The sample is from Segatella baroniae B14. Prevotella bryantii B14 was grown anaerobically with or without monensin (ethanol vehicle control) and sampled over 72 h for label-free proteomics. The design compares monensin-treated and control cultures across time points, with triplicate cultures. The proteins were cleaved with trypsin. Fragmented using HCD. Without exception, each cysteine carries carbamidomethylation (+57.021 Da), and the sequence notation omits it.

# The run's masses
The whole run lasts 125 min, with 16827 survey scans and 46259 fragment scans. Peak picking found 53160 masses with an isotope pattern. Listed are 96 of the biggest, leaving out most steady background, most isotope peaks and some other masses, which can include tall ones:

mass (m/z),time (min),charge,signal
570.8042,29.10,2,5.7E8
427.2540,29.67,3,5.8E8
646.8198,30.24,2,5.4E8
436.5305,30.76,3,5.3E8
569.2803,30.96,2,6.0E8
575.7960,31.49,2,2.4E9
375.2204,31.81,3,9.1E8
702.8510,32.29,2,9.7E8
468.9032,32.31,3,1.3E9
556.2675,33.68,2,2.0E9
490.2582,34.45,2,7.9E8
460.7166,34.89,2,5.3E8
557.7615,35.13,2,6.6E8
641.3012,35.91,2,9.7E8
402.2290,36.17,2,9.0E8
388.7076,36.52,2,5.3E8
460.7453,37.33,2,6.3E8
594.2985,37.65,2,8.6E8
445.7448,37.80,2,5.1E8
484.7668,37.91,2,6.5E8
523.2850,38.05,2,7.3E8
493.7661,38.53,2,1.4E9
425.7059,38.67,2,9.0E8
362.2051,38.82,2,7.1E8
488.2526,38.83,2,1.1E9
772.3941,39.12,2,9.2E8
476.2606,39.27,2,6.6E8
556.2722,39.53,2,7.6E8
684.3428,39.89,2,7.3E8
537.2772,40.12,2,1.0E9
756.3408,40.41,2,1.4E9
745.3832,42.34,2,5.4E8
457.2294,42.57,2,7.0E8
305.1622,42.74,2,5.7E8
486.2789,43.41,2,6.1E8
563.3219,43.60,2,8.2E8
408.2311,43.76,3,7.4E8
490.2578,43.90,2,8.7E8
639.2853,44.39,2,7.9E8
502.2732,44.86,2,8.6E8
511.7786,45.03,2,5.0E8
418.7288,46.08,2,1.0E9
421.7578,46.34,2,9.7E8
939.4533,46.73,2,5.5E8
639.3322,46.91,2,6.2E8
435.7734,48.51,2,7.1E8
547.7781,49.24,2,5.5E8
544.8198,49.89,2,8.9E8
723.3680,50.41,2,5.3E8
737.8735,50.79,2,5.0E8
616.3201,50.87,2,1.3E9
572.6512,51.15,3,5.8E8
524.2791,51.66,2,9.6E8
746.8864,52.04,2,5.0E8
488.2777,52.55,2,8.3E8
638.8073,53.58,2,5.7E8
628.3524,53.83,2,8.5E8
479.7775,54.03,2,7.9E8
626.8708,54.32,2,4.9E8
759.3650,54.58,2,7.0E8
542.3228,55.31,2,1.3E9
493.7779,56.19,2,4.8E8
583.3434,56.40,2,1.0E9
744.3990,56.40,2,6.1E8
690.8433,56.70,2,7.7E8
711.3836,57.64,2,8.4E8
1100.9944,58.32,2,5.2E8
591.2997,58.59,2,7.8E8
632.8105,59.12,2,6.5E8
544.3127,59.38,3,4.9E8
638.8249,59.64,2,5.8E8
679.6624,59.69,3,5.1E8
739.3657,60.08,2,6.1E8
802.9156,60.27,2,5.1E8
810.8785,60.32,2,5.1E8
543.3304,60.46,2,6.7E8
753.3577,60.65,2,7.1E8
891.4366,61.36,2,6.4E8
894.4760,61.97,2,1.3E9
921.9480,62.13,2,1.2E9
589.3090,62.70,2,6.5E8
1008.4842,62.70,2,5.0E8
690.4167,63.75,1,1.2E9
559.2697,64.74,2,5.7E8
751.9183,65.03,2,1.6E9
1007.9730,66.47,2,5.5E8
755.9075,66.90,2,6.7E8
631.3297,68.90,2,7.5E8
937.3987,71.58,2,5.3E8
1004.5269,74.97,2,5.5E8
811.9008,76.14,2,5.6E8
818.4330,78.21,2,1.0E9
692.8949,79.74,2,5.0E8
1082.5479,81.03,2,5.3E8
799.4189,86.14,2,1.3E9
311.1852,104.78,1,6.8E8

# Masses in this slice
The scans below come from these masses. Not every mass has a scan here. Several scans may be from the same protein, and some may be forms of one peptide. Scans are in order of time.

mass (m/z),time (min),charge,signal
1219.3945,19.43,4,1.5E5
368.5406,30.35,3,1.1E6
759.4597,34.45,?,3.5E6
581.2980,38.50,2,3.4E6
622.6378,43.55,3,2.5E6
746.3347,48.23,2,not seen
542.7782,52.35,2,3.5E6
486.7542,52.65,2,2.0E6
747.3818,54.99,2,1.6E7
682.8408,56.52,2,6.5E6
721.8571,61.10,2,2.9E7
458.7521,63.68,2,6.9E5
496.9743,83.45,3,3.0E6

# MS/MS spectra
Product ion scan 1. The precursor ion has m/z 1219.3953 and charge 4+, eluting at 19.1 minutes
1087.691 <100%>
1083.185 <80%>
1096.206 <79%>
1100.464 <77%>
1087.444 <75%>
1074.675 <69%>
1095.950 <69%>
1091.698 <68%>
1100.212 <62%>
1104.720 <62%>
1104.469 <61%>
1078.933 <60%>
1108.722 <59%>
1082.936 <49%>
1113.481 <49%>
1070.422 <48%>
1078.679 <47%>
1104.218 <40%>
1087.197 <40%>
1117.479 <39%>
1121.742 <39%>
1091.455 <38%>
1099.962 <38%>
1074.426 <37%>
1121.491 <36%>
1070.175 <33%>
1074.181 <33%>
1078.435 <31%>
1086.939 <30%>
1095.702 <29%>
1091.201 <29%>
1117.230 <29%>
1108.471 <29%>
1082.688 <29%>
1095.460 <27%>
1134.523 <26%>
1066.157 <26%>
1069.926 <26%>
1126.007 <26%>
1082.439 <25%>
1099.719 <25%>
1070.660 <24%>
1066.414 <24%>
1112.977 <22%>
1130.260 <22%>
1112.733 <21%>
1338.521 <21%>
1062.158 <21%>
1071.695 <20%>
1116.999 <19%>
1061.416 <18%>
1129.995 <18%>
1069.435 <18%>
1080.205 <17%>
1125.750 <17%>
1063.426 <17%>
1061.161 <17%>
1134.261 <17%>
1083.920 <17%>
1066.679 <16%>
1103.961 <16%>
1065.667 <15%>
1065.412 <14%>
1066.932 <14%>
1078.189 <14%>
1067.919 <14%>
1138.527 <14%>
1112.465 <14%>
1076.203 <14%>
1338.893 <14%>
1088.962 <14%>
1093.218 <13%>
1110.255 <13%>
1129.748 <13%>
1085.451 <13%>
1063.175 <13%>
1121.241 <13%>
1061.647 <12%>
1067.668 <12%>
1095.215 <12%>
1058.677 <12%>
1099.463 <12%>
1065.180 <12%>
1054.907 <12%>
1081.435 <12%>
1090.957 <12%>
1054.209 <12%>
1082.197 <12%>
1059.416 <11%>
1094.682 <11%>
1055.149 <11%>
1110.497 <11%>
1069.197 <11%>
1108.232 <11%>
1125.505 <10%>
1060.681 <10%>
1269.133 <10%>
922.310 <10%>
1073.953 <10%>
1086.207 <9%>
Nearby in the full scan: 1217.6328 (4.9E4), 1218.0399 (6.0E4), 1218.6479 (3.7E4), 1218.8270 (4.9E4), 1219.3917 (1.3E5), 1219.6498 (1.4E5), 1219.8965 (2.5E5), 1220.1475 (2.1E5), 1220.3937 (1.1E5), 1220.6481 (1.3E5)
Peptide call: none found

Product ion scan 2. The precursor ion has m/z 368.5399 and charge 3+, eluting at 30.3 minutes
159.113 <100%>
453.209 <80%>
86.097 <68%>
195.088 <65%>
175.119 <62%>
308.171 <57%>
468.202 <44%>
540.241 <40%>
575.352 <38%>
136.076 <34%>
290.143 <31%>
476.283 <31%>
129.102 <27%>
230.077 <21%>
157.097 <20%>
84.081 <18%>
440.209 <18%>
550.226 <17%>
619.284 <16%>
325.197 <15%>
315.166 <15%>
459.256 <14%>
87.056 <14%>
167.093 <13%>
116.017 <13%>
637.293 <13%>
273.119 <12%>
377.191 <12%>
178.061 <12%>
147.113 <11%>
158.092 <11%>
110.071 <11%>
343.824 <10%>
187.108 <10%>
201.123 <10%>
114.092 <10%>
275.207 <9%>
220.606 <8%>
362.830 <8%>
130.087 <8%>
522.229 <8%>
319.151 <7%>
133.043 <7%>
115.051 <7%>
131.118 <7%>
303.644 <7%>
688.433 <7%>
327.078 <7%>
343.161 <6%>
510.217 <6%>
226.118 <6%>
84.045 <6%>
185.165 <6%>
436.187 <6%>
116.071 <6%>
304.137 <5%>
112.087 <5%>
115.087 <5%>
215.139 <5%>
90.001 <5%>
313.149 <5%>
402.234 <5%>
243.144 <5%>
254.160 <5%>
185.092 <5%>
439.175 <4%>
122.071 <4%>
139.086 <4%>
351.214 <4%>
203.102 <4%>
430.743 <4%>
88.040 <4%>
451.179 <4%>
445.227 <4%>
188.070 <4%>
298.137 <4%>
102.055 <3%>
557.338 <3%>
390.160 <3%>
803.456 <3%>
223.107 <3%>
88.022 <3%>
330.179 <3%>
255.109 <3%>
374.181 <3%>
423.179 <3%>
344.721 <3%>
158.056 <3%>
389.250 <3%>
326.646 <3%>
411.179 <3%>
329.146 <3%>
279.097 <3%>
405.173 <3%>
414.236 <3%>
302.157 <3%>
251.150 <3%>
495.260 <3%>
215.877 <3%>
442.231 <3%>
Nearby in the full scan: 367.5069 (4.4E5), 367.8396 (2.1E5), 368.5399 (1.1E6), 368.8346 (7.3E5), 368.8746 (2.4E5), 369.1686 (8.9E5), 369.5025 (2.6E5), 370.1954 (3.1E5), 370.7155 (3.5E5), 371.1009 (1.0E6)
Peptide call: SVGGDIVSNKK - high
From: Polyprenyl synthetase (idsA, D8DVM1, Segatella baroniae)
Ion assignments: a2 at 159.113, imm(L/I) at 86.097, y5 at 575.352, y4 at 476.283, y1-H2O at 129.102, internal GGD at 230.077, imm(K-NH3) at 84.081, y9^2+ at 459.256, imm(N) at 87.056, y1 at 147.113, b2 at 187.108, y2 at 275.207, y1-NH3 at 130.087, y6 at 688.433, internal GGDI at 343.161, b3-H2O at 226.118, y7^2+ at 402.234, y8^2+ at 430.743, imm(D) at 88.040, y5-H2O at 557.338, y7 at 803.456, internal SNK at 330.179, y6^2+ at 344.721, y3 at 389.250, internal VGGD at 329.146, internal IVSN at 414.236

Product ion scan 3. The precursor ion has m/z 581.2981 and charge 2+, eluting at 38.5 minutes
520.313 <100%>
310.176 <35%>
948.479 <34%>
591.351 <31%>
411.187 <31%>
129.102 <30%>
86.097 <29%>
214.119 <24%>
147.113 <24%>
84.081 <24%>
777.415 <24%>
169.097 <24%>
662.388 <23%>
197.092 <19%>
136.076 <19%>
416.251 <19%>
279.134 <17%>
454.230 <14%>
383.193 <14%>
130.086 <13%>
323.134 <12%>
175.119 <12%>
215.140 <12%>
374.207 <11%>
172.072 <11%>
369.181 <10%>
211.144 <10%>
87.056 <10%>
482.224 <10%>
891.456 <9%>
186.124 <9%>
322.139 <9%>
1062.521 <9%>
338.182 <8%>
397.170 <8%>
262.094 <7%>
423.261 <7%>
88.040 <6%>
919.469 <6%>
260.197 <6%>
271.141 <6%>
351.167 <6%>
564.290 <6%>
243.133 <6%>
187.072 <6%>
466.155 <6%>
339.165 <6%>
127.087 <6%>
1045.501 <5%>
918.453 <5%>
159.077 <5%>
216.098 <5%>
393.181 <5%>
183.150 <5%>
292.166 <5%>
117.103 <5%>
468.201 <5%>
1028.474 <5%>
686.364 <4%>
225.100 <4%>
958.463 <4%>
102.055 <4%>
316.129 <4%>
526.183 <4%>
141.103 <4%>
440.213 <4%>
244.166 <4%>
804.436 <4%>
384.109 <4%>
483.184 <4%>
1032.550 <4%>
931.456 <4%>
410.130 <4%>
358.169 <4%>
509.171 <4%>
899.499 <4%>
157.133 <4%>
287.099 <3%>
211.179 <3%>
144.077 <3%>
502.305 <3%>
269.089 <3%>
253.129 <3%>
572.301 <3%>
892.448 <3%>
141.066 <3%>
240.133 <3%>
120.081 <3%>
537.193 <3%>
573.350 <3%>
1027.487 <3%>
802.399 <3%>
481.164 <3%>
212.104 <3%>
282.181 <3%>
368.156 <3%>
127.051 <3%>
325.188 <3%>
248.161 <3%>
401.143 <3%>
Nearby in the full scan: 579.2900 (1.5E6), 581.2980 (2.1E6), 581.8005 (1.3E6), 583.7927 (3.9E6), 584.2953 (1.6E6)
Peptide call: VNGNDAAPLYK - high
From: Glutathione peroxidase (PBR_1842, D8DUT9, Segatella baroniae)
Ion assignments: y4 at 520.313, y2 at 310.176, y9 at 948.479, y5 at 591.351, y1-H2O at 129.102, imm(L/I) at 86.097, b2 at 214.119, y1 at 147.113, imm(K-NH3) at 84.081, y7 at 777.415, internal AP at 169.097, y6 at 662.388, b2-NH3 at 197.092, imm(Y) at 136.076, y1-NH3 at 130.086, internal PLY at 374.207, internal NG at 172.072, internal PL at 211.144, imm(N) at 87.056, y8 at 891.456, a2 at 186.124, y10 at 1062.521, y3 at 423.261, imm(D) at 88.040, b3 at 271.141, internal DA at 187.072, y10-NH3 at 1045.501, internal DA-CO at 159.077, internal PL-CO at 183.150, y2-H2O at 292.166, internal AP-CO at 141.103, b5-NH3 at 483.184, y9-NH3 at 931.456, internal GND at 287.099, internal NG-CO at 144.077, y4-H2O at 502.305, b3-H2O at 253.129, internal AAP at 240.133, internal APL at 282.181, b4-NH3 at 368.156, internal NGND at 401.143

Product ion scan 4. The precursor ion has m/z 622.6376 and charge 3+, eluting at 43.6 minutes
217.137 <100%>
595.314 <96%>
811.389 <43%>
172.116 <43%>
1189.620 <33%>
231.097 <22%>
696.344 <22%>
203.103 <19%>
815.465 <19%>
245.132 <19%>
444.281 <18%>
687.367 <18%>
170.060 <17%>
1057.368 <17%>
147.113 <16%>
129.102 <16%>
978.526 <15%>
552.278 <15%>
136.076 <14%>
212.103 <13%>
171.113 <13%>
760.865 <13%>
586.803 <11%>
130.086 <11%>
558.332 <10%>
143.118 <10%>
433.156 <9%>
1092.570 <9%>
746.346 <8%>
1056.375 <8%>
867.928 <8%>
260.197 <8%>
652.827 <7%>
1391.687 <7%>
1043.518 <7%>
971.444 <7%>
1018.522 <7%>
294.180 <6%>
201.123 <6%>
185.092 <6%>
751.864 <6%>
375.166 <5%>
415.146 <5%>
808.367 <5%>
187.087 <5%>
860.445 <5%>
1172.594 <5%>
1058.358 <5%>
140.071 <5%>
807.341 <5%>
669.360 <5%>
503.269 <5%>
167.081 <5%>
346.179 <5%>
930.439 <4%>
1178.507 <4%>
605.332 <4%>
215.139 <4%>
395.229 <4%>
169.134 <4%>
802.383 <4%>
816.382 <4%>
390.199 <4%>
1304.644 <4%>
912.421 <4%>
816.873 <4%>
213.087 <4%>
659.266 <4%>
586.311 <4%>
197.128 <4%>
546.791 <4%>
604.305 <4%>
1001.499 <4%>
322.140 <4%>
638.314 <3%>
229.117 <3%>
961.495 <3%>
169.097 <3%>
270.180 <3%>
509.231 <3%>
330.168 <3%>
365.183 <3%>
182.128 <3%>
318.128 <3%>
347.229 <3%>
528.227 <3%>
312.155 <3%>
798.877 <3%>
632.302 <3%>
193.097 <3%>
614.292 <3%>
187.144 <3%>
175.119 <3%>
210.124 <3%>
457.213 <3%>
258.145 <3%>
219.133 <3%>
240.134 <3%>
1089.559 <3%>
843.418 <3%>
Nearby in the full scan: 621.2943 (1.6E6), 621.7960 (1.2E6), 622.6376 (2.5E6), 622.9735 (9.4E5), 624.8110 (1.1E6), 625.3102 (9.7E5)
Peptide call: MLTESDPNYKENPSIK - high
From: Glutathione peroxidase (PBR_1842, D8DUT9, Segatella baroniae)
Ion assignments: a2 at 217.137, y10^2+ at 595.314, y14^2+ at 811.389, y10 at 1189.620, internal TE at 231.097, y12^2+ at 696.344, internal TE-CO at 203.103, y7 at 815.465, b2 at 245.132, y4 at 444.281, y6 at 687.367, y1 at 147.113, y1-H2O at 129.102, y8 at 978.526, imm(Y) at 136.076, internal PN at 212.103, y13^2+ at 760.865, y10-NH3^2+ at 586.803, y1-NH3 at 130.086, internal TESD at 433.156, y9 at 1092.570, internal PNYKEN at 746.346, y15^2+ at 867.928, y2 at 260.197, y11^2+ at 652.827, y12 at 1391.687, internal SI at 201.123, internal PS at 185.092, y13-H2O^2+ at 751.864, internal PNY at 375.166, y10-NH3 at 1172.594, y6-H2O at 669.360, internal PS-H2O at 167.081, b3 at 346.179, internal LT at 215.139, y14-H2O^2+ at 802.383, y11 at 1304.644, internal DP at 213.087, b6-H2O at 659.266, y10-H2O^2+ at 586.311, internal LT-H2O at 197.128, y9^2+ at 546.791, y8-NH3 at 961.495, internal TES at 318.128, y3 at 347.229, internal PNYKE at 632.302, internal LT-CO at 187.144, b4-H2O at 457.213, internal KE at 258.145, internal KE-H2O at 240.134

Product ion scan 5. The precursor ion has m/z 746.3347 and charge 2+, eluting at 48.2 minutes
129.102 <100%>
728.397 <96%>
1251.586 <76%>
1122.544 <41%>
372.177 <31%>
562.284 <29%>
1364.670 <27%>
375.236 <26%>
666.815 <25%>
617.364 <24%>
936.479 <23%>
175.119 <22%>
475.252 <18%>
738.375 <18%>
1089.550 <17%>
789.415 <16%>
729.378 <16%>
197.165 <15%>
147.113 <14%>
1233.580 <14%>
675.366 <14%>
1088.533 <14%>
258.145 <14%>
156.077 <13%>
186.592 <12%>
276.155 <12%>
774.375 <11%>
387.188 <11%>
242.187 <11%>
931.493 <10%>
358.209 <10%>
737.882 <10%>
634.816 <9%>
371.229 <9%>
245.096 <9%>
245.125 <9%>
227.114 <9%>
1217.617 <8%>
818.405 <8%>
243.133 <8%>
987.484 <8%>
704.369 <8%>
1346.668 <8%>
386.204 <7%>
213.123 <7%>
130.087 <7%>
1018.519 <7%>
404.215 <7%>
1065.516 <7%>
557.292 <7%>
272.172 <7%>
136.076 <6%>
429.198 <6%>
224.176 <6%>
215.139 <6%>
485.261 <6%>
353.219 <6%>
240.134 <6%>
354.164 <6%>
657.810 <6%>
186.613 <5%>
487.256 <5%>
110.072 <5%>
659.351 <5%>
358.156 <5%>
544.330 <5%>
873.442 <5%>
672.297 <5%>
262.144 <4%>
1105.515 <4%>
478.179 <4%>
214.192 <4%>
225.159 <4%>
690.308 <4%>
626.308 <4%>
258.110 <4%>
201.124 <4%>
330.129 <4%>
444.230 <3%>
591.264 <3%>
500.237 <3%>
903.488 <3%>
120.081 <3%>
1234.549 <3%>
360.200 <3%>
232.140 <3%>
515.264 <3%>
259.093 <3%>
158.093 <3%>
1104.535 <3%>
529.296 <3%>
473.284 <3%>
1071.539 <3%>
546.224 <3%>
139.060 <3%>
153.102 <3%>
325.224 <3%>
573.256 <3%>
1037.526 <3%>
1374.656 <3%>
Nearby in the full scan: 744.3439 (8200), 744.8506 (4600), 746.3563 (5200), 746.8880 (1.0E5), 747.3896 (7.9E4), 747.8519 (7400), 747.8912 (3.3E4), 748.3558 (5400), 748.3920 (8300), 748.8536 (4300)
Peptide call: unassigned
Some peaks fit a peptide that may have been co-isolated: KIEGEFNLSAQEK (2+), giving y1 at 147.113, b2 at 242.187, y2 at 276.155, b3 at 371.229, y3 at 404.215, y4 at 475.252, b5 at 557.292, y5 at 562.284, y6 at 675.366, y7 at 789.415, b7 at 818.405, b8 at 931.493, y8 at 936.479, b9 at 1018.519, y9 at 1065.516, b10 at 1089.550, y10 at 1122.544, b11 at 1217.617, y11 at 1251.586, y12 at 1364.670

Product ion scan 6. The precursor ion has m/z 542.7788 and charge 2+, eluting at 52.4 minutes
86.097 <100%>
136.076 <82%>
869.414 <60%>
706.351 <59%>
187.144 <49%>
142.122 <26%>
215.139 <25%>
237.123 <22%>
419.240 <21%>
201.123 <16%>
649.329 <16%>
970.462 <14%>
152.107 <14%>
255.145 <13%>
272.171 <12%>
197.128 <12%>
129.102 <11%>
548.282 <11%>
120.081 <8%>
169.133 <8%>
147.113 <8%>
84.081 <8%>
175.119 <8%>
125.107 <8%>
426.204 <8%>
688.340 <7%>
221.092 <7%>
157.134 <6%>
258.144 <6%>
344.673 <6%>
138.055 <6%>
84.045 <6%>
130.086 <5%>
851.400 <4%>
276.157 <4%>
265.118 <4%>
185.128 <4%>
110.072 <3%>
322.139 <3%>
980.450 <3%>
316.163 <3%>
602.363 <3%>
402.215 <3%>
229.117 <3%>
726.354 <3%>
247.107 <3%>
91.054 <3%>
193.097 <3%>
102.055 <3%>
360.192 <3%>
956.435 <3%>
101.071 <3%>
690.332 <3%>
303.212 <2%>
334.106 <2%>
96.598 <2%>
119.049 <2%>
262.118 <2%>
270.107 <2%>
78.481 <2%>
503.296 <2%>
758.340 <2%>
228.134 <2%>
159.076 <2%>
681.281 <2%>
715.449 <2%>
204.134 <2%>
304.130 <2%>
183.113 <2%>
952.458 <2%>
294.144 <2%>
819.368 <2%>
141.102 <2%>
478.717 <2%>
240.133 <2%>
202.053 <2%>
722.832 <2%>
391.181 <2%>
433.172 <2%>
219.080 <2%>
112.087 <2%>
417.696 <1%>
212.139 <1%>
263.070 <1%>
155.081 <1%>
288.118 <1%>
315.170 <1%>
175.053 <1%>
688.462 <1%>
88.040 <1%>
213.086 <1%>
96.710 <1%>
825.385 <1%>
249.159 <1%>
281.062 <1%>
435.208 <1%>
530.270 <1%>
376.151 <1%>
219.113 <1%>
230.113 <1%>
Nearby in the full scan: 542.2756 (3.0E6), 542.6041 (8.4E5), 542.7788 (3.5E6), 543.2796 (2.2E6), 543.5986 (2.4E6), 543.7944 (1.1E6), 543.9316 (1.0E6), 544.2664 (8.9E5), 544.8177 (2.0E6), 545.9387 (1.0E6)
Peptide call: LTYGTEFPR via the M+1 peak - high
From: Glutathione peroxidase (PBR_1842, D8DUT9, Segatella baroniae)
Ion assignments: imm(L/I) at 86.097, imm(Y) at 136.076, y7 at 869.414, y6 at 706.351, a2 at 187.144, b2 at 215.139, internal TY-CO at 237.123, y3 at 419.240, y5 at 649.329, y8 at 970.462, y2-NH3 at 255.145, y2 at 272.171, b2-H2O at 197.128, y4 at 548.282, imm(F) at 120.081, y1 at 175.119, y7-H2O^2+ at 426.204, y6-H2O at 688.340, internal YG at 221.092, y6-H2O^2+ at 344.673, imm(E-H2O) at 84.045, y7-H2O at 851.400, internal TY at 265.118, internal TYG at 322.139, y5-H2O^2+ at 316.163, y3-NH3 at 402.215, internal TY-H2O at 247.107, internal YG-CO at 193.097, imm(E) at 102.055, b3-H2O at 360.192, internal GTE-H2O at 270.107, internal GT at 159.076, internal TYG-H2O at 304.130, y8-H2O at 952.458, imm(R-NH3) at 112.087, internal GTE at 288.118, y7^2+ at 435.208, y4-H2O at 530.270

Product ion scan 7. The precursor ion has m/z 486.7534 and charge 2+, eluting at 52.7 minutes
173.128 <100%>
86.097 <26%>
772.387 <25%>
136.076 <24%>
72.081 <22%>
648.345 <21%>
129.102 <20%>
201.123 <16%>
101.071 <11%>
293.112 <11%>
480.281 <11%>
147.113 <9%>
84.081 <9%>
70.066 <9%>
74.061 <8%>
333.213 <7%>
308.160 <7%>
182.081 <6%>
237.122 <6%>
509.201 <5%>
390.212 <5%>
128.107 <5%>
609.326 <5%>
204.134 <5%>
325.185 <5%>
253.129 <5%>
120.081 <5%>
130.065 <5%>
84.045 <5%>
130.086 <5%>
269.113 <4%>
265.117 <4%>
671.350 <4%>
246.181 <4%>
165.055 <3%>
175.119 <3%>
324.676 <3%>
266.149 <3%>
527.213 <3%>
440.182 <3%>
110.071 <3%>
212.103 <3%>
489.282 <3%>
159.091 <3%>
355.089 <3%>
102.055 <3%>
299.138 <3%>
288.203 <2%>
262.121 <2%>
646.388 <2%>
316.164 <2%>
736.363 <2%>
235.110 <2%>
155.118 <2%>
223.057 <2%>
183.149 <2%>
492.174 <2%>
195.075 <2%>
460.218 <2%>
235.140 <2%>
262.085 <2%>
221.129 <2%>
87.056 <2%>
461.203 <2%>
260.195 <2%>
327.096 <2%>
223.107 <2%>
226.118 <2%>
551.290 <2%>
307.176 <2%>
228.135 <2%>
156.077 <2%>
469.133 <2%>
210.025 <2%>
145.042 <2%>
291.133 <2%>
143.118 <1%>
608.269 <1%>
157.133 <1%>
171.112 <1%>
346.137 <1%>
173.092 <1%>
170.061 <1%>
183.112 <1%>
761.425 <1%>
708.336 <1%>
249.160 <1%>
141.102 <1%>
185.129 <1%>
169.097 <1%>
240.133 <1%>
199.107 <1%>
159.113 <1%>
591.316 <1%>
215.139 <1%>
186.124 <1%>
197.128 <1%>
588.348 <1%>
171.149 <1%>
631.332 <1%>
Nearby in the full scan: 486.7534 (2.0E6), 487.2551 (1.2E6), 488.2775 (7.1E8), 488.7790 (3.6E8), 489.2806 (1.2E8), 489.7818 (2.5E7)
Peptide call: TVYEFSVK - high
From: Glutathione peroxidase (PBR_1842, D8DUT9, Segatella baroniae)
Ion assignments: a2 at 173.128, y6 at 772.387, imm(Y) at 136.076, imm(V) at 72.081, y1-H2O at 129.102, b2 at 201.123, internal YE at 293.112, y4 at 480.281, y1 at 147.113, imm(K-NH3) at 84.081, a1 at 74.061, y3 at 333.213, y5 at 609.326, imm(F) at 120.081, imm(E-H2O) at 84.045, y1-NH3 at 130.086, internal YE-CO at 265.117, y2 at 246.181, internal YEFS at 527.213, internal YEF at 440.182, imm(E) at 102.055, b2-H2O at 183.112, y5-H2O at 591.316

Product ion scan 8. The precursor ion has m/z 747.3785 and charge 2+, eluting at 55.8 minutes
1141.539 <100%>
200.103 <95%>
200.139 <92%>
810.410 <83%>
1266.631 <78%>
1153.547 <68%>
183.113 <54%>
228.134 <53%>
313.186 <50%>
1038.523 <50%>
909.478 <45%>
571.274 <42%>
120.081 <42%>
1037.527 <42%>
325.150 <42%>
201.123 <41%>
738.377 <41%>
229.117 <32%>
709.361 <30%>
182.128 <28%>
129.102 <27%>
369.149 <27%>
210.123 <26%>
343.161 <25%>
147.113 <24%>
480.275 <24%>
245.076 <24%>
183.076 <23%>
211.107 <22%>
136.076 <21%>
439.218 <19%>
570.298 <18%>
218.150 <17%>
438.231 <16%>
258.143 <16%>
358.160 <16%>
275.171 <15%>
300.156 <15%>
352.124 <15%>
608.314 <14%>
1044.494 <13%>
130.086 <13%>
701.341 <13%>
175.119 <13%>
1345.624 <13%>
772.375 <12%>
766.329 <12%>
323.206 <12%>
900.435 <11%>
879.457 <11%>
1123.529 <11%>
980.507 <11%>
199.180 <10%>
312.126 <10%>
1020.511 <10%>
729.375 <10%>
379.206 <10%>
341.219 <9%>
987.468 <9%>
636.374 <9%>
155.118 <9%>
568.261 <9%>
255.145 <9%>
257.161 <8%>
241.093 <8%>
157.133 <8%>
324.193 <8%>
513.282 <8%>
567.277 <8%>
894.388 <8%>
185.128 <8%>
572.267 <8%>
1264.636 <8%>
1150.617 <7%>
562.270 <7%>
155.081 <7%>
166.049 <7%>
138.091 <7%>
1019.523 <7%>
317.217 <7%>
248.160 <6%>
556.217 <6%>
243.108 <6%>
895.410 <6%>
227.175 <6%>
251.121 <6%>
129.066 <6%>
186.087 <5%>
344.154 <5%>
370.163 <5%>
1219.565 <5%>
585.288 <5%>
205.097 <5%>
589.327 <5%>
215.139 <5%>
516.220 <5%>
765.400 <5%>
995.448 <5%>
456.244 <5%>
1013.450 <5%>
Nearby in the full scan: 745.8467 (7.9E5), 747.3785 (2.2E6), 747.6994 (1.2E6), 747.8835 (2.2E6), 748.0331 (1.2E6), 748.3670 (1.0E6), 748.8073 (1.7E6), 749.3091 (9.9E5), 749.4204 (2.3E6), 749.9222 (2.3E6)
Peptide call: QVIDEVTTQTGFR - fairly high
From: Glycosyl hydrolase, family 2 (PBR_1773, D8DW62, Segatella baroniae)
Ion assignments: a2 at 200.139, y7 at 810.410, y11 at 1266.631, y10 at 1153.547, b2 at 228.134, y9 at 1038.523, y8 at 909.478, imm(F) at 120.081, p-H2O^2+ at 738.377, y6 at 709.361, b2-H2O at 210.123, b2-NH3 at 211.107, b4-NH3 at 439.218, b4-H2O at 438.231, internal IDE at 358.160, y5 at 608.314, y1 at 175.119, b3-H2O at 323.206, y9-H2O at 1020.511, y3 at 379.206, b3 at 341.219, b5-NH3 at 568.261, b3-NH3 at 324.193, b5-H2O at 567.277, b5 at 585.288, b4 at 456.244
Probable co-eluting peptide: EVNLGTNEGVYVAK (2+), giving y1 at 147.113, y2 at 218.150, b2 at 229.117, y3 at 317.217, b3 at 343.161, y6 at 636.374, y8 at 879.457, y9 at 980.507, y10 at 1037.527

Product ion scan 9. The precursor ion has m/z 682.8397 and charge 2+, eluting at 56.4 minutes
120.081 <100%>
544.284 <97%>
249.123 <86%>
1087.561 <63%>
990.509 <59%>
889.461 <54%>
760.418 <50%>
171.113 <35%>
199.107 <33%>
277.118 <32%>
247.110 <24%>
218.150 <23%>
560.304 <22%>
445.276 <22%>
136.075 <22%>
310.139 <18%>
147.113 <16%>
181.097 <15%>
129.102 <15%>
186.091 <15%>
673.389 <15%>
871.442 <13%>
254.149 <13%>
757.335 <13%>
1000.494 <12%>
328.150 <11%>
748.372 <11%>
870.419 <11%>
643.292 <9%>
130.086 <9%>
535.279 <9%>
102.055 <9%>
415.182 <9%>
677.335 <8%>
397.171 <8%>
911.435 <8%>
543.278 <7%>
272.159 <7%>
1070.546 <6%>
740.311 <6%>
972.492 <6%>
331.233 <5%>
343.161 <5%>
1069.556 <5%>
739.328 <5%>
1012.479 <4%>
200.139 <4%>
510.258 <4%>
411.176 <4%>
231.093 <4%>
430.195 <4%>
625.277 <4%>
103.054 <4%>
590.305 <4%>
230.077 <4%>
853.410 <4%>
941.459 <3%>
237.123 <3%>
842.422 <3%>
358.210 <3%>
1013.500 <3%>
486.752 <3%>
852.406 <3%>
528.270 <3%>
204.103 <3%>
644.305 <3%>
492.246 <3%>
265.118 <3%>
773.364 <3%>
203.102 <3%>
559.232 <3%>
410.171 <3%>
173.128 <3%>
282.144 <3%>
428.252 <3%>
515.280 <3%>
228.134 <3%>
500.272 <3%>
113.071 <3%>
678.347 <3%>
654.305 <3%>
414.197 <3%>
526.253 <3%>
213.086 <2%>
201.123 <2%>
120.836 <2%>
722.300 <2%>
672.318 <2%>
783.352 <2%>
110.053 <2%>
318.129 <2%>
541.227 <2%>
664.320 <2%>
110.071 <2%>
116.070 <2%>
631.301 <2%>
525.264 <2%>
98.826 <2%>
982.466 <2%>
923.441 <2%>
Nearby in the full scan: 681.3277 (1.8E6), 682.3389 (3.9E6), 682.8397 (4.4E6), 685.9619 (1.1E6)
Peptide call: FEPTESIDNIAK via the M+1 peak - high
From: Glutathione peroxidase (PBR_1842, D8DUT9, Segatella baroniae)
Ion assignments: imm(F) at 120.081, y10^2+ at 544.284, a2 at 249.123, y10 at 1087.561, y9 at 990.509, y8 at 889.461, y7 at 760.418, internal PT-CO at 171.113, internal PT at 199.107, b2 at 277.118, y2 at 218.150, y5 at 560.304, y4 at 445.276, internal EPT-H2O at 310.139, y1 at 147.113, internal PT-H2O at 181.097, y1-H2O at 129.102, y6 at 673.389, y8-H2O at 871.442, internal EPT at 328.150, internal PTESID at 643.292, y1-NH3 at 130.086, y10-H2O^2+ at 535.279, imm(E) at 102.055, internal PTES at 415.182, y5-NH3 at 543.278, y9-H2O at 972.492, y3 at 331.233, internal IDN at 343.161, y10-H2O at 1069.556, y2-H2O at 200.139, internal SIDN at 430.195, internal DN at 230.077, y9-H2O^2+ at 486.752, y4-NH3 at 428.252, internal NI at 228.134, internal DNIA at 414.197, y2-NH3 at 201.123, internal TES at 318.129

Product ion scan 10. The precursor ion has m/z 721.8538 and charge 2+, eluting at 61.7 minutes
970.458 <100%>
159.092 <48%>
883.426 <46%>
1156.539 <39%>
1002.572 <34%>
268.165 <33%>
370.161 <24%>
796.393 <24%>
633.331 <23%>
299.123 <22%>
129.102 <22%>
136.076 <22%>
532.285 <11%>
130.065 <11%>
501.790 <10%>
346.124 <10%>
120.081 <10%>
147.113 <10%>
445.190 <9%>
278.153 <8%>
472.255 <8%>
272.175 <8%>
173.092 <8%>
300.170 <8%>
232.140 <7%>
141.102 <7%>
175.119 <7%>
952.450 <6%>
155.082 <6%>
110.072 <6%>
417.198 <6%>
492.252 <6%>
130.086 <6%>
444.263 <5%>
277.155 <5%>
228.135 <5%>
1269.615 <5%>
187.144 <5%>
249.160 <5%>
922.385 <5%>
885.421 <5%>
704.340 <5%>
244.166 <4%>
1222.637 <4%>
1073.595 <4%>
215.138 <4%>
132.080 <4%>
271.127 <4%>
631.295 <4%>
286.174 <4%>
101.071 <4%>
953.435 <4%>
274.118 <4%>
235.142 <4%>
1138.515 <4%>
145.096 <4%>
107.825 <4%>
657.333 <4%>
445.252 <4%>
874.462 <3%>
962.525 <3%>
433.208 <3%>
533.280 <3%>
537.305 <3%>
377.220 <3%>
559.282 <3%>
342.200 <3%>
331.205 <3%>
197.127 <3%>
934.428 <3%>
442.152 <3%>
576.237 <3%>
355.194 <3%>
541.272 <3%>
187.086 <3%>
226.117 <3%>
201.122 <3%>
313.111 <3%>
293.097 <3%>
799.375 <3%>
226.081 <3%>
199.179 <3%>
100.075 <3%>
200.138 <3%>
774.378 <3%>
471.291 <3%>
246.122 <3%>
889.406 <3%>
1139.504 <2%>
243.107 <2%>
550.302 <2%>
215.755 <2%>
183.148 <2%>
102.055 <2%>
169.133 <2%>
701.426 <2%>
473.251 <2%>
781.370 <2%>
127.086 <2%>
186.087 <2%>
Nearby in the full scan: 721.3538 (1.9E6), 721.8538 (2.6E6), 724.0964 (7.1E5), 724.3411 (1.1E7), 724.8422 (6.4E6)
Peptide call: not identified
Some peaks fit a peptide that may have been co-isolated: ATLWSSYTSNVGR (2+), giving b2 at 173.092, y1 at 175.119, y2 at 232.140, b3 at 286.174, y4 at 445.252, b4 at 472.255, y5 at 532.285, y6 at 633.331, y7 at 796.393, y8 at 883.426, y9 at 970.458, y10 at 1156.539, y11 at 1269.615

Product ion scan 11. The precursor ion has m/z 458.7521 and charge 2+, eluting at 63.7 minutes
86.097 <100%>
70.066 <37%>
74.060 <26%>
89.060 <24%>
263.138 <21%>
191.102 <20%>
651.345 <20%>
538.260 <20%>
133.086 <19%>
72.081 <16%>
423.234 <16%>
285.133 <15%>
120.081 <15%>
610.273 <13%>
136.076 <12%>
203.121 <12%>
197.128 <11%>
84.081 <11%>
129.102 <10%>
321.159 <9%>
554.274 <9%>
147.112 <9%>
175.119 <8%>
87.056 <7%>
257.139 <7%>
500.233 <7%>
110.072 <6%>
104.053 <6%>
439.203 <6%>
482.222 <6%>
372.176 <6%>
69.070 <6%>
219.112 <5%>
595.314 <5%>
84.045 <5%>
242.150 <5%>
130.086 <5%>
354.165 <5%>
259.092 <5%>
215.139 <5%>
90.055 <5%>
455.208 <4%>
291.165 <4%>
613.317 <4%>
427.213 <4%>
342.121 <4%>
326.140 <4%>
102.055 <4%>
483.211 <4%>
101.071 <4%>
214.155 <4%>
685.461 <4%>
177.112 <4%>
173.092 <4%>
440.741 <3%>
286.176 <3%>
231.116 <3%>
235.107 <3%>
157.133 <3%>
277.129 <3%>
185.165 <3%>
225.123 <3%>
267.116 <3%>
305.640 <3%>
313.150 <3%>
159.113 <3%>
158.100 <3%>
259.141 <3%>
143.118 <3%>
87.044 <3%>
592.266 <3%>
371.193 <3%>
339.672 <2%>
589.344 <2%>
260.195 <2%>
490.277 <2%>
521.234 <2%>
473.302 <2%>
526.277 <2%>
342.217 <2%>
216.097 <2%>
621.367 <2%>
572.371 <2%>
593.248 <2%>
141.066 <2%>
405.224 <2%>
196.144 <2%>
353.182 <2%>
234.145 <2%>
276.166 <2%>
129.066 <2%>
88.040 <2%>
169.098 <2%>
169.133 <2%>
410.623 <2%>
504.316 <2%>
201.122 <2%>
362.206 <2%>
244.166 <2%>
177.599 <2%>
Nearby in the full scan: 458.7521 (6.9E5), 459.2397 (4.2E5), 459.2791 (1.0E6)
Peptide call: QIEELLTA - high
From: Glutathione peroxidase (PBR_1842, D8DUT9, Segatella baroniae)
Ion assignments: imm(L/I) at 86.097, imm(T) at 74.060, y2 at 191.102, b4 at 500.233, b4-H2O at 482.222, internal IEE at 372.176, b5-H2O at 595.314, imm(E-H2O) at 84.045, b2 at 242.150, b3-NH3 at 354.165, y1 at 90.055, b5 at 613.317, imm(E) at 102.055, b4-NH3 at 483.211, a1 at 101.071, a2 at 214.155, y2-H2O at 173.092, y3-H2O at 286.176, b2-NH3 at 225.123, b3 at 371.193, b3-H2O at 353.182

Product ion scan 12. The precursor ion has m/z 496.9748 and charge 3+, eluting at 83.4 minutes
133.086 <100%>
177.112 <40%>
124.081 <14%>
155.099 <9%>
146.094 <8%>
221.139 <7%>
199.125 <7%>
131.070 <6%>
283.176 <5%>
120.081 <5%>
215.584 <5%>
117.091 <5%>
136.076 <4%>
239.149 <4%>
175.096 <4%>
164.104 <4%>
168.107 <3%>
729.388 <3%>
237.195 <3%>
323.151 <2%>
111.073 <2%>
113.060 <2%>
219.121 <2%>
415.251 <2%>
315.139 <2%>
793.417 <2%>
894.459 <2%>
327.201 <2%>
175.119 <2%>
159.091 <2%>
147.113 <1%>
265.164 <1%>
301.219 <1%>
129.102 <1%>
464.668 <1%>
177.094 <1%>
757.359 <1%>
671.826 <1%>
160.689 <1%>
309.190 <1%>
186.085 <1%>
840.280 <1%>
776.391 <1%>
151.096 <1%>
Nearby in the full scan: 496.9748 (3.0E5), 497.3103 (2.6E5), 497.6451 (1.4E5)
Peptide call: no reliable match

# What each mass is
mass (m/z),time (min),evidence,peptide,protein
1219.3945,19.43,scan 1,unknown,-
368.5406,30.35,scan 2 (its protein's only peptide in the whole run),SVGGDIVSNKK,idsA (rests on one peptide)
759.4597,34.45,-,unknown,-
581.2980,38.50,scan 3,VNGNDAAPLYK,Glutathione peroxidase (D8DUT9)
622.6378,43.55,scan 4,MLTESDPNYKENPSIK,Glutathione peroxidase (D8DUT9)
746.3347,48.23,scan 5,unknown,-
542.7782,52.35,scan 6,LTYGTEFPR via the M+1 peak,Glutathione peroxidase (D8DUT9)
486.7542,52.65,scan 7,TVYEFSVK,Glutathione peroxidase (D8DUT9)
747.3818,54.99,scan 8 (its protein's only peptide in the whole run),QVIDEVTTQTGFR,"Glycosyl hydrolase, family 2 (D8DW62) (rests on one peptide)"
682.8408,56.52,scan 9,FEPTESIDNIAK via the M+1 peak,Glutathione peroxidase (D8DUT9)
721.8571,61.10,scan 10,unknown,-
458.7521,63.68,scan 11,QIEELLTA,Glutathione peroxidase (D8DUT9)
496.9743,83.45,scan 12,unknown,-

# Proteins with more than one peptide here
- Scans 3, 4, 6, 7, 9 and 11: 6 peptides of Glutathione peroxidase (PBR_1842, D8DUT9, Segatella baroniae). These scans cover residues 3-10, 84-92, 98-108, 132-147 and 165-184 of its 184 residues.